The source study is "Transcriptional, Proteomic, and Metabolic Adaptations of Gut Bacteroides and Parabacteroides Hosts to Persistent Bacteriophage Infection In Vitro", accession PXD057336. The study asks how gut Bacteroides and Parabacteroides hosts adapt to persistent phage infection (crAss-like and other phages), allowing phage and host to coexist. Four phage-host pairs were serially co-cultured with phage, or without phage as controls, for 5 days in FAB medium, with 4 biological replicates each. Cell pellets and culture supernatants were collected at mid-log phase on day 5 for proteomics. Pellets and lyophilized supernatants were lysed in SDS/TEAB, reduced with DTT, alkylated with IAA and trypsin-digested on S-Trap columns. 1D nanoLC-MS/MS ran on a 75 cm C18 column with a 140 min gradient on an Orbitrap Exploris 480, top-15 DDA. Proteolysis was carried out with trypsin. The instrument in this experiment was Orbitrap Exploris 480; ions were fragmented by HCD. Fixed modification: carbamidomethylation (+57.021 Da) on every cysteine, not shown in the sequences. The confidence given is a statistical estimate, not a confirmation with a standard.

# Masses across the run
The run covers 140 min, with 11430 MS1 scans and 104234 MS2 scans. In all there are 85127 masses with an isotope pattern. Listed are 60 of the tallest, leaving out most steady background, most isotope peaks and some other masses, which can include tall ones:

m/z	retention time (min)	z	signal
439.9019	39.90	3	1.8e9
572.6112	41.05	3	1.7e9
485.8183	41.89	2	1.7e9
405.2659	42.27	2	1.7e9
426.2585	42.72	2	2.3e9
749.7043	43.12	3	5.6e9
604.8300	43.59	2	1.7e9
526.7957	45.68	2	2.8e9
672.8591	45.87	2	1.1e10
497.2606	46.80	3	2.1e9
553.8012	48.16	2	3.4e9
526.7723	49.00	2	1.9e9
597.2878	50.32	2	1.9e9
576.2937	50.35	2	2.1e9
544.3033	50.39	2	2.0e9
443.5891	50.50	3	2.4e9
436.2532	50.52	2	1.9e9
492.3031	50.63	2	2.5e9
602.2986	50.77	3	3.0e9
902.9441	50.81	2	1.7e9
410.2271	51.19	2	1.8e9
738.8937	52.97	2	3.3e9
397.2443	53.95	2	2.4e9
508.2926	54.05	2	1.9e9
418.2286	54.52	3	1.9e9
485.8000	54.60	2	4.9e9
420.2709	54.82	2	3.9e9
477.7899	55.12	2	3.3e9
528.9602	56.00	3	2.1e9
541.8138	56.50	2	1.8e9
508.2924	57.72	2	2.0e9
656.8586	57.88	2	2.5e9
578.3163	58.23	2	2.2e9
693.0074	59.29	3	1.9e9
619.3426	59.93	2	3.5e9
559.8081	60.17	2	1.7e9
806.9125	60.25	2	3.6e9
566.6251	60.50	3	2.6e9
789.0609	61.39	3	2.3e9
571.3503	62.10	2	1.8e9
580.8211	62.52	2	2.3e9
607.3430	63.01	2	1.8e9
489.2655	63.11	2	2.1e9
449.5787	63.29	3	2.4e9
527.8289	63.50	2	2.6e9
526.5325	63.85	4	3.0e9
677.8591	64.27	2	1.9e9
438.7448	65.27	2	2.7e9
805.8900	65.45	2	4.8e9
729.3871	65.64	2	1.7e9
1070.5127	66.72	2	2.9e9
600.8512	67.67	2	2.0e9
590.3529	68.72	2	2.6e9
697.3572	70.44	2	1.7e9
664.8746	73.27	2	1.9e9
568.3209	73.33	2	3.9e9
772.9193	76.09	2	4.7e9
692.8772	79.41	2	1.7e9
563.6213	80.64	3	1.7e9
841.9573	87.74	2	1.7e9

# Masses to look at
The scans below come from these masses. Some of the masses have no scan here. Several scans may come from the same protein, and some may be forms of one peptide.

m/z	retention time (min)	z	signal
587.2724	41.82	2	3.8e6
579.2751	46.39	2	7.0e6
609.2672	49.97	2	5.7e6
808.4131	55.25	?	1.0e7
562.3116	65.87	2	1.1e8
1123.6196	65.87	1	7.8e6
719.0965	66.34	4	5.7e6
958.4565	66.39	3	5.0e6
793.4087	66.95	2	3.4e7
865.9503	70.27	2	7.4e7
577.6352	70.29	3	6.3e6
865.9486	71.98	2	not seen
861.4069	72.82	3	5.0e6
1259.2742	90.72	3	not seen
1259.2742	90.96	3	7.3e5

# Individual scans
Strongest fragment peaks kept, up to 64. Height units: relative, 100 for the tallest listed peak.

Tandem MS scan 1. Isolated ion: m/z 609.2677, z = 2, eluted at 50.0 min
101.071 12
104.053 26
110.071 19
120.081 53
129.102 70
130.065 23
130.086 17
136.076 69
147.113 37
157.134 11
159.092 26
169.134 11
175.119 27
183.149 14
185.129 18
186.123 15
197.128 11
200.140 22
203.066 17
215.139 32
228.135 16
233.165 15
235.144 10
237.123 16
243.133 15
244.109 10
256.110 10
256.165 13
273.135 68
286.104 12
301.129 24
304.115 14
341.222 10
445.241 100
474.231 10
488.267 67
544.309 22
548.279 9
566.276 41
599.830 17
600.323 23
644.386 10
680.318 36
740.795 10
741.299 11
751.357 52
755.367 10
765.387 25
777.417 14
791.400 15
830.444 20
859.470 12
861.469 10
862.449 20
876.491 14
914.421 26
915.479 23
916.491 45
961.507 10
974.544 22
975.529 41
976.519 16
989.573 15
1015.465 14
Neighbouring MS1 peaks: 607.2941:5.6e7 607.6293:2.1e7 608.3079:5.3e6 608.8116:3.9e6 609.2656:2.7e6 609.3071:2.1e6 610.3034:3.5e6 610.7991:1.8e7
Peptide call: SDTYANPYMR [almost certain]
Annotation: 104.053: imm. M; 136.076: imm. Y; 175.119: y1; 203.066: b2; 286.104: b3-H2O; 304.115: b3; 566.276: y4; 680.318: y5; 751.357: y6; 914.421: y7; 1015.465: y8

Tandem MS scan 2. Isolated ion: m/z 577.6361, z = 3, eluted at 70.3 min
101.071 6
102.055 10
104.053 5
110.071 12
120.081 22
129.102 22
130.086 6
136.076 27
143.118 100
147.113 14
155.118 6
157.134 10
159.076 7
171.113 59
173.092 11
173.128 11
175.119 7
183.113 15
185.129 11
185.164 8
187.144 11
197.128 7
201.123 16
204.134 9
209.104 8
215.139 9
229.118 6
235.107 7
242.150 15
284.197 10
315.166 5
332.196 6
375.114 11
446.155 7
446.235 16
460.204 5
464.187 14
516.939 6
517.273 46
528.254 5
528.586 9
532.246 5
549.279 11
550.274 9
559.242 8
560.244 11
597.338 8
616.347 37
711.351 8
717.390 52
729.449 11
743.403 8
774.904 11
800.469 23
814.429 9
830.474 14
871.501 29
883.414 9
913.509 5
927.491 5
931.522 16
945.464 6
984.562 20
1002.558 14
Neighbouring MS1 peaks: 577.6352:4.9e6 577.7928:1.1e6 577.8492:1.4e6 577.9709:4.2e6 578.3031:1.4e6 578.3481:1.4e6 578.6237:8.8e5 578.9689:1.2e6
Peptide call: GLASGDDIATLTVANQGK [almost certain]
Annotation: 101.071: imm. Q; 129.102: y1-H2O; 130.086: y1-NH3; 143.118: a2; 147.113: y1; 157.134: LA-CO internal; 159.076: AS internal; 171.113: b2; 173.092: AT internal; 173.128: TV-CO internal; 183.113: TV-H2O internal; 185.129: LA internal; 187.144: TL-CO internal; 197.128: TL-H2O internal; 201.123: TV internal; 204.134: y2; 215.139: TL internal; 229.118: DI internal; 242.150: b3; 315.166: y3-NH3; 332.196: y3; 375.114: SGDD internal; 446.235: y4; 517.273: y5; 616.347: y6; 717.390: y7; 830.474: y8; 883.414: b10-H2O; 913.509: y9-H2O; 931.522: y9; 1002.558: y10

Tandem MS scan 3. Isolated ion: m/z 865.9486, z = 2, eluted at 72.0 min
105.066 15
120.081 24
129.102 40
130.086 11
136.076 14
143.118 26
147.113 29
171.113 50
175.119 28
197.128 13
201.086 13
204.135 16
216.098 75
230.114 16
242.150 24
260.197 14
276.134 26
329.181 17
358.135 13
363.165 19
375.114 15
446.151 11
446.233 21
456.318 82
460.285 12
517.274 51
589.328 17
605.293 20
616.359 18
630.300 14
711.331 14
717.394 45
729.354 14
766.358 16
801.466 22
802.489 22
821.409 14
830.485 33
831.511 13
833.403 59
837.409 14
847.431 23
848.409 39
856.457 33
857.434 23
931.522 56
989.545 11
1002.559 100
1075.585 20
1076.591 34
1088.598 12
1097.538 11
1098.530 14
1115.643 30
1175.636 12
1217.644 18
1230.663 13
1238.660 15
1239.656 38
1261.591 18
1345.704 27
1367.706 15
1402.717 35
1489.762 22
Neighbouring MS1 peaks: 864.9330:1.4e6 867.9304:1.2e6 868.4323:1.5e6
The same neutral mass as scan 2, at another charge, but 2 min later. The peaks in common include scan 2's y1, y2, y4, y5, y7, y8, y9 and y10.
Peptide call: GLASGDDIATLTVANQGK [almost certain]
Annotation: 129.102: y1-H2O; 130.086: y1-NH3; 143.118: a2; 147.113: y1; 171.113: b2; 204.135: y2; 216.098: ASG internal; 242.150: b3; 329.181: b4; 375.114: SGDD internal; 446.233: y4; 517.274: y5; 711.331: b8-H2O; 717.394: y7; 830.485: y8; 857.434: prec-NH3^2+; 931.522: y9; 1002.559: y10; 1097.538: b12-H2O; 1115.643: y11; 1230.663: y12; 1345.704: y13; 1402.717: y14; 1489.762: y15

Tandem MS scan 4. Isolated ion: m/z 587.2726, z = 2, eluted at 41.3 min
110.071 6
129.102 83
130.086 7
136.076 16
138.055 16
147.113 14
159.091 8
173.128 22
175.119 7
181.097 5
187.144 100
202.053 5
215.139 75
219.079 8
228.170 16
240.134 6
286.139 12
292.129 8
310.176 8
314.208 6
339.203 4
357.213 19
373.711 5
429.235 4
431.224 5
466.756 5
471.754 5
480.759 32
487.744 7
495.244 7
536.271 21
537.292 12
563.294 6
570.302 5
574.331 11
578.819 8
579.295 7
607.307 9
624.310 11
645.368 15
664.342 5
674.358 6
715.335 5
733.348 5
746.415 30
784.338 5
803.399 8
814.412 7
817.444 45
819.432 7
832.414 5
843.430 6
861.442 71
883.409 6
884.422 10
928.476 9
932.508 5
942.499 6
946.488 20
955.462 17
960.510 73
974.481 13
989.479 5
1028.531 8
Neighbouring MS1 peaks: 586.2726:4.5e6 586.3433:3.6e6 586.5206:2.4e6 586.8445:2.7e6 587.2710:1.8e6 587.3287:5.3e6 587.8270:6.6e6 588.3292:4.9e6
Peptide call: AM[Oxidation]AGYTPYQR [highly likely]
Annotation: 136.076: imm. Y; 175.119: y1; 219.079: b2; 563.294: y4; 664.342: y5; 884.422: y7; 955.462: y8
Further peaks fit a co-eluting peptide: VKEPIAPEYK (2+, m/z 587.33): 147.113: y1; 228.170: b2; 310.176: y2; 357.213: b3; 536.271: y4; 607.307: y5; 817.444: y7; 946.488: y8

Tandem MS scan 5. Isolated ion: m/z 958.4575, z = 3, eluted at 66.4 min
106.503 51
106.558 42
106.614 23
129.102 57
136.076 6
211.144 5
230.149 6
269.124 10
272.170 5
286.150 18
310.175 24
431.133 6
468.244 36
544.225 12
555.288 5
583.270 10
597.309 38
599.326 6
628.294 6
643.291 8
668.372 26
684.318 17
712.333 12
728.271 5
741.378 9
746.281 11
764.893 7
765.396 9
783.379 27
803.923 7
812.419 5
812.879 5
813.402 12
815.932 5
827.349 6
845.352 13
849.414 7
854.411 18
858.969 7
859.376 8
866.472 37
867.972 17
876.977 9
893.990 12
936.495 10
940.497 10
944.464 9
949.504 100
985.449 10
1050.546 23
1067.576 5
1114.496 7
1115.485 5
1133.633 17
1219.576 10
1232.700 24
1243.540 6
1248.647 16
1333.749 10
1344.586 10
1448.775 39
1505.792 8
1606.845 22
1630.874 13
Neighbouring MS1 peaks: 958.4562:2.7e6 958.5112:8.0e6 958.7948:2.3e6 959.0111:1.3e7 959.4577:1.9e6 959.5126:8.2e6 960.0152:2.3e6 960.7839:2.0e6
Peptide call: YKGNEEKPCIPLVTEEMAADPNNPR via the M+1 peak [highly likely]
Annotation: 136.076: imm. Y; 272.170: y2; 597.309: y5; 712.333: y6; 764.893: b13^2+; 765.396: b13^2+ isotope; 783.379: y7; 849.414: b7; 854.411: y8; 944.464: b16^2+; 985.449: y9; 1114.496: y10; 1219.576: b10; 1243.540: y11; 1344.586: y12

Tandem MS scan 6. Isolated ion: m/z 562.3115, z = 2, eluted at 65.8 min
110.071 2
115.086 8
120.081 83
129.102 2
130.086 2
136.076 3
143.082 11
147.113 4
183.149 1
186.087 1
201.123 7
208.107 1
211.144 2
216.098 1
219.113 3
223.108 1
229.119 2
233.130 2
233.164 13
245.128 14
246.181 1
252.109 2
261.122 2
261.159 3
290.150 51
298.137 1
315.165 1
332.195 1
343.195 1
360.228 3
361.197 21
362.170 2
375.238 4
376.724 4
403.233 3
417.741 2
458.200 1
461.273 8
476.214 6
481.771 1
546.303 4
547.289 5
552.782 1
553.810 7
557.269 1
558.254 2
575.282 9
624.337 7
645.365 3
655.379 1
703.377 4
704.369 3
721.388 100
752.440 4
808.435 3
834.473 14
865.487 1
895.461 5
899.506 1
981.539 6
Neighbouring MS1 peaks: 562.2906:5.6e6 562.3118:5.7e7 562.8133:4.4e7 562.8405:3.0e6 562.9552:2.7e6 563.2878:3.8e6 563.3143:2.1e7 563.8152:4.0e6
Peptide call: AAFLPYTNVK [almost certain]
Annotation: 115.086: a2; 120.081: imm. F; 129.102: y1-H2O; 130.086: y1-NH3; 136.076: imm. Y; 143.082: b2; 147.113: y1; 183.149: LP-CO internal; 211.144: LP internal; 216.098: TN internal; 219.113: AF internal; 233.130: PY-CO internal; 233.164: FL-CO internal; 246.181: y2; 261.122: PY internal; 261.159: FL internal; 290.150: b3; 315.165: TNV internal; 332.195: AFL internal; 343.195: y3-NH3; 360.228: y3; 361.197: y6^2+; 362.170: PYT internal; 375.238: a4; 403.233: b4; 417.741: y7^2+; 461.273: y4; 476.214: PYTN internal; 575.282: PYTNV internal; 624.337: y5; 703.377: y6-H2O; 704.369: y6-NH3; 721.388: y6; 834.473: y7; 981.539: y8
Further peaks fit a co-eluting peptide: DLSYVNISGR (2+, m/z 562.29): 229.119: b2; 546.303: y5; 645.365: y6; 808.435: y7; 895.461: y8

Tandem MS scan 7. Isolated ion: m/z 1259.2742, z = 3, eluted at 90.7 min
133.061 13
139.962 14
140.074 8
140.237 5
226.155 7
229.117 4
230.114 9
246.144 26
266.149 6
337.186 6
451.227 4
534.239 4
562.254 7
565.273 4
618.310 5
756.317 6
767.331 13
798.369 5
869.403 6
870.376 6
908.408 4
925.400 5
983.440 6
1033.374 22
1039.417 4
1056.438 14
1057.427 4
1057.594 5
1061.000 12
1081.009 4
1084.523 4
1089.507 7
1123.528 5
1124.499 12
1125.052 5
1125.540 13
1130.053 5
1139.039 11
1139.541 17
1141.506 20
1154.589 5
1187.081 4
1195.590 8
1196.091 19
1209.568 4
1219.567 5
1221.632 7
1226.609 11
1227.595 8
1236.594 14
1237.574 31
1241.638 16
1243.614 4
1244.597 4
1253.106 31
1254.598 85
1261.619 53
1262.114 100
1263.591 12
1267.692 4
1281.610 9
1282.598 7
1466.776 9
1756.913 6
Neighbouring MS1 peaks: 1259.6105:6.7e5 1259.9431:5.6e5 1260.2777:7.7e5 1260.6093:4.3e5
Peptide call: IPQDETNANTGIPPAANNSDGTMPKPGEGIGLTDGVIN [highly likely]
Annotation: 133.061: y1; 226.155: PK internal; 229.117: y2-NH3; 246.144: y2; 266.149: PPA internal; 337.186: PPAA internal; 451.227: PPAAN internal; 565.273: b5-H2O; 618.310: y6; 798.369: b7; 869.403: b8; 983.440: b9; 1084.523: y22-H2O^2+; 1124.499: b11-NH3; 1141.506: b11; 1226.609: a12; 1236.594: b12-H2O; 1237.574: b12-NH3; 1241.638: y13; 1253.106: y26-NH3^2+; 1254.598: b12; 1261.619: y26^2+; 1262.114: y26^2+ isotope; 1466.776: y15

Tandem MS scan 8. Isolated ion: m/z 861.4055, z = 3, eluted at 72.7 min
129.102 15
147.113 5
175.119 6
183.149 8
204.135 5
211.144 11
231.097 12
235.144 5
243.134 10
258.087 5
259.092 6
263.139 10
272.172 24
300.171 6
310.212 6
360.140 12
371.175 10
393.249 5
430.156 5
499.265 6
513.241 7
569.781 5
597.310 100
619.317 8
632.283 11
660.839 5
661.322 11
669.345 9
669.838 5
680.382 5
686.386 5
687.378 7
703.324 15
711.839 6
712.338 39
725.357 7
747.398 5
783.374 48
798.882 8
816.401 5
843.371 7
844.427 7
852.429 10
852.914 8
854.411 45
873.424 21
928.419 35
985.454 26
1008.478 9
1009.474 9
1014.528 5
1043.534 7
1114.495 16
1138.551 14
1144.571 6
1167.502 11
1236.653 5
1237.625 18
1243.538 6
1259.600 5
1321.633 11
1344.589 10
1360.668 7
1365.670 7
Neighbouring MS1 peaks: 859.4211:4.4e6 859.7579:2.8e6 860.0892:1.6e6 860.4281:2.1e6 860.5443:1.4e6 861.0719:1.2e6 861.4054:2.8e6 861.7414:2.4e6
Peptide call: GNEEKPCIPLVTEEMAADPNNPR via the M+1 peak [almost certain]
Annotation: 175.119: y1; 183.149: IP-CO internal; 211.144: IP internal; 231.097: TE internal; 259.092: EE internal; 272.172: y2; 310.212: PLV internal; 360.140: TEE internal; 371.175: PCI internal; 430.156: b4; 513.241: b9^2+; 569.781: b10^2+; 597.310: y5; 619.317: b11^2+; 660.839: b12-H2O^2+; 661.322: b12-NH3^2+; 669.345: PLVTEE internal; 669.838: b12^2+; 680.382: PCIPLV internal; 712.338: y6; 725.357: b13-H2O^2+; 783.374: y7; 798.882: b14^2+; 854.411: y8; 928.419: b8; 985.454: y9; 1114.495: y10; 1138.551: b10; 1237.625: b11; 1243.538: y11; 1344.589: y12

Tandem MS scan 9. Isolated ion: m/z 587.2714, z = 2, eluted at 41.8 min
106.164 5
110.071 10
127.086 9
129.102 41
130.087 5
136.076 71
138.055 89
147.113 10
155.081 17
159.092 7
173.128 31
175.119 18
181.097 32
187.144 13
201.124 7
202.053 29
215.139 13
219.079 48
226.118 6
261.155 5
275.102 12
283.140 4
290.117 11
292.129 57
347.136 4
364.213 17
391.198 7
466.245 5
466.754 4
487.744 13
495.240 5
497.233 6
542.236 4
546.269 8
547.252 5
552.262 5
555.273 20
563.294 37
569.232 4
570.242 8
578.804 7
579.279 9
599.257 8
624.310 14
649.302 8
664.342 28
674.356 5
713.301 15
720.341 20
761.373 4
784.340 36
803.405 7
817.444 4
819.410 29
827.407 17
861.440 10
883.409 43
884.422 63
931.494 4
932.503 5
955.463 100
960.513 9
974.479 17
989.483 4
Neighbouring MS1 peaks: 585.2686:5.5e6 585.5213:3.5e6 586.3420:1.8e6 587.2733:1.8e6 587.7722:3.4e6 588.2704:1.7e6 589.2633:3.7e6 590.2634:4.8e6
Same precursor as scan 4 and at about the same time. The peaks in common include scan 4's b2, y1, y4, y5, y7 and y8.
Peptide call: AM[Oxidation]AGYTPYQR [almost certain]
Annotation: 136.076: imm. Y; 155.081: b2-CH4SO; 175.119: y1; 219.079: b2; 226.118: b3-CH4SO; 283.140: b4-CH4SO; 290.117: b3; 292.129: AGY internal; 347.136: b4; 466.245: y3; 546.269: y4-NH3; 547.252: b6-CH4SO; 555.273: prec-CH4SO^2+; 563.294: y4; 664.342: y5; 827.407: y6; 884.422: y7; 955.463: y8

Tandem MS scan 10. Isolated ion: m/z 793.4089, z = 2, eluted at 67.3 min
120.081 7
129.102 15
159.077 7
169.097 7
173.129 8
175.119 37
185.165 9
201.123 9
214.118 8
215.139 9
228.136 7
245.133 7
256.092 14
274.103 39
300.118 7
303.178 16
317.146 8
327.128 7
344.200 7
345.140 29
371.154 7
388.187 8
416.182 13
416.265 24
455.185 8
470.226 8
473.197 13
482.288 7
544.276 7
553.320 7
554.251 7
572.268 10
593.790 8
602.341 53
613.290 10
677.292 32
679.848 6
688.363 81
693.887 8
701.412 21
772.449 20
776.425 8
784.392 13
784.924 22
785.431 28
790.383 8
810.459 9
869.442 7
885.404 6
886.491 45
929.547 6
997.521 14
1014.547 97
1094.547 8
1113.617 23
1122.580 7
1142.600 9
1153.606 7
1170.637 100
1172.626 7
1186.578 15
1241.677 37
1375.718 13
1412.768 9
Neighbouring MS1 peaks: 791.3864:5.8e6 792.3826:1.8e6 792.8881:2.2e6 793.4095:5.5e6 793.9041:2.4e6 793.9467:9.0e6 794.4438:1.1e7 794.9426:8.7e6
Peptide call: ASDAAGVQNAVWLQR [almost certain]
Annotation: 159.077: b2; 175.119: y1; 228.136: VQ internal; 256.092: b3-H2O; 274.103: b3; 303.178: y2; 317.146: a4; 327.128: b4-H2O; 345.140: b4; 416.182: b5; 416.265: y3; 455.185: b6-H2O; 473.197: b6; 544.276: a7; 554.251: b7-H2O; 572.268: b7; 602.341: y4; 701.412: y5; 772.449: y6; 885.404: b10; 886.491: y7; 997.521: y8-NH3; 1014.547: y8; 1113.617: y9; 1153.606: y10-NH3; 1170.637: y10; 1241.677: y11

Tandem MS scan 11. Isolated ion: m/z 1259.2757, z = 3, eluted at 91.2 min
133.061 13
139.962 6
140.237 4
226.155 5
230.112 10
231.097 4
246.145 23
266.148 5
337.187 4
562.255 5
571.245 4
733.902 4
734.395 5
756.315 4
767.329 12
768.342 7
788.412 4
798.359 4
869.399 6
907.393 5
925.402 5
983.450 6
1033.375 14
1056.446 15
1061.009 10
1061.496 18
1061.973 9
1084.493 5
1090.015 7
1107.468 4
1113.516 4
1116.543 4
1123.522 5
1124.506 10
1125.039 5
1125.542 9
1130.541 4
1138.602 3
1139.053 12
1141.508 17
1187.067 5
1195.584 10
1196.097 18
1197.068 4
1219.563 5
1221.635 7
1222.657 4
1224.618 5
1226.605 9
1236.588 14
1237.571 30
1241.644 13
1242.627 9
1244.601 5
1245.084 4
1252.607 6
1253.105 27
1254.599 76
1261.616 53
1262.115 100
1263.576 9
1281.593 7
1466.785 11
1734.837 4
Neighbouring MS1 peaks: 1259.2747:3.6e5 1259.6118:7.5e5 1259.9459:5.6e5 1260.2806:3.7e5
Same precursor as scan 7 and at about the same time. Recurring here: that scan's b9, b11, b12, y1, y2, y13, y15 and y26^2+.
Peptide call: IPQDETNANTGIPPAANNSDGTMPKPGEGIGLTDGVIN [highly likely]
Annotation: 133.061: y1; 226.155: PK internal; 231.097: ET internal; 246.145: y2; 266.148: PPA internal; 337.187: PPAA internal; 733.902: y15^2+; 788.412: y8; 798.359: b7; 869.399: b8; 983.450: b9; 1084.493: b10; 1113.516: a11; 1141.508: b11; 1224.618: y13-NH3; 1226.605: a12; 1236.588: b12-H2O; 1237.571: b12-NH3; 1241.644: y13; 1252.607: y26-H2O^2+; 1253.105: y26-NH3^2+; 1254.599: b12; 1261.616: y26^2+; 1262.115: y26^2+ isotope; 1466.785: y15

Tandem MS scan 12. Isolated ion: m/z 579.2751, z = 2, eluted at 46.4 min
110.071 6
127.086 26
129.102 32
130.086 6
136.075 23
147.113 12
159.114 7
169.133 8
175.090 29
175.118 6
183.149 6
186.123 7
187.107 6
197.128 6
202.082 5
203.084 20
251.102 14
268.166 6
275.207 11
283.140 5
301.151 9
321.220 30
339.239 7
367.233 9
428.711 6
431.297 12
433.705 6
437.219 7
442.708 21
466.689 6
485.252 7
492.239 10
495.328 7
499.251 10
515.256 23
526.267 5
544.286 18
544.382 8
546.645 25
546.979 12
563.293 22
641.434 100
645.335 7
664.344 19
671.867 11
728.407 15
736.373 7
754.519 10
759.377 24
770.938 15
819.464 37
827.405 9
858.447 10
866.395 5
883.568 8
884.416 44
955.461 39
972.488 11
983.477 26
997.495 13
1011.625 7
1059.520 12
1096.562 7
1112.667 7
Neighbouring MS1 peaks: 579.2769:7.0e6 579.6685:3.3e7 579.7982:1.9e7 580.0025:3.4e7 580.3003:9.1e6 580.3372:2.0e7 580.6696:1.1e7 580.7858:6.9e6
Compared with scan 9, the neutral mass is about 15.99 Da lighter. Shared peaks include that scan's y1, y4, y5, y6, y7 and y8. Shifted by that mass: that scan's b2 to 203.084.
Peptide call: AMAGYTPYQR [almost certain]
Annotation: 136.075: imm. Y; 175.090: a2; 175.118: y1; 203.084: b2; 433.705: y7-H2O^2+; 563.293: y4; 664.344: y5; 827.405: y6; 884.416: y7; 955.461: y8
Further peaks fit a co-eluting peptide: VPGDKQTGAEIPLGVKK (3+, m/z 579.67): 147.113: y1; 197.128: b2; 275.207: y2; 431.297: y4; 544.382: y5; 641.434: y6; 754.519: y7; 983.477: b10; 1096.562: b11; 1112.667: y11

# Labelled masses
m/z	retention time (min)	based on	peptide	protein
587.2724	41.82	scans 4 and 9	AM[Oxidation]AGYTPYQR	RagB/SusD family nutrient uptake outer membrane protein (A0AAQ0LNP2)
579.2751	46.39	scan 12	AMAGYTPYQR	RagB/SusD family nutrient uptake outer membrane protein (A0AAQ0LNP2)
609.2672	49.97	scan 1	SDTYANPYMR	RagB/SusD family nutrient uptake outer membrane protein (A0AAQ0LNP2)
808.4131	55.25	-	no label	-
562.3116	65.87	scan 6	AAFLPYTNVK	RagB/SusD family nutrient uptake outer membrane protein (A0AAQ0LNP2)
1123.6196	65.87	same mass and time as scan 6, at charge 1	AAFLPYTNVK	RagB/SusD family nutrient uptake outer membrane protein (A0AAQ0LNP2)
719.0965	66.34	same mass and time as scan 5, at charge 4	YKGNEEKPCIPLVTEEMAADPNNPR via the M+1 peak	RagB/SusD family nutrient uptake outer membrane protein (A0AAQ0LNP2)
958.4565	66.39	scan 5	YKGNEEKPCIPLVTEEMAADPNNPR via the M+1 peak	RagB/SusD family nutrient uptake outer membrane protein (A0AAQ0LNP2)
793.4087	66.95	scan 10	ASDAAGVQNAVWLQR	RagB/SusD family nutrient uptake outer membrane protein (A0AAQ0LNP2)
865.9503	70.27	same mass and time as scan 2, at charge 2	GLASGDDIATLTVANQGK	RagB/SusD family nutrient uptake outer membrane protein (A0AAQ0LNP2)
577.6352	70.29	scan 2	GLASGDDIATLTVANQGK	RagB/SusD family nutrient uptake outer membrane protein (A0AAQ0LNP2)
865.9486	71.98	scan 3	GLASGDDIATLTVANQGK	RagB/SusD family nutrient uptake outer membrane protein (A0AAQ0LNP2)
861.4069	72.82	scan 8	GNEEKPCIPLVTEEMAADPNNPR via the M+1 peak	RagB/SusD family nutrient uptake outer membrane protein (A0AAQ0LNP2)
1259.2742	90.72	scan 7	IPQDETNANTGIPPAANNSDGTMPKPGEGIGLTDGVIN	RagB/SusD family nutrient uptake outer membrane protein (A0AAQ0LNP2)
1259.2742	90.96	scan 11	IPQDETNANTGIPPAANNSDGTMPKPGEGIGLTDGVIN	RagB/SusD family nutrient uptake outer membrane protein (A0AAQ0LNP2)

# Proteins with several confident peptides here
- Scans 1, 2, 3, 4, 5, 6, 7, 8, 9, 10, 11 and 12: 8 peptides of RagB/SusD family nutrient uptake outer membrane protein (DWX27_11320, A0AAQ0LNP2, Bacteroides intestinalis). These scans cover residues 113-122, 175-199, 260-269, 362-389, 450-464 and 515-552 of its 552 residues.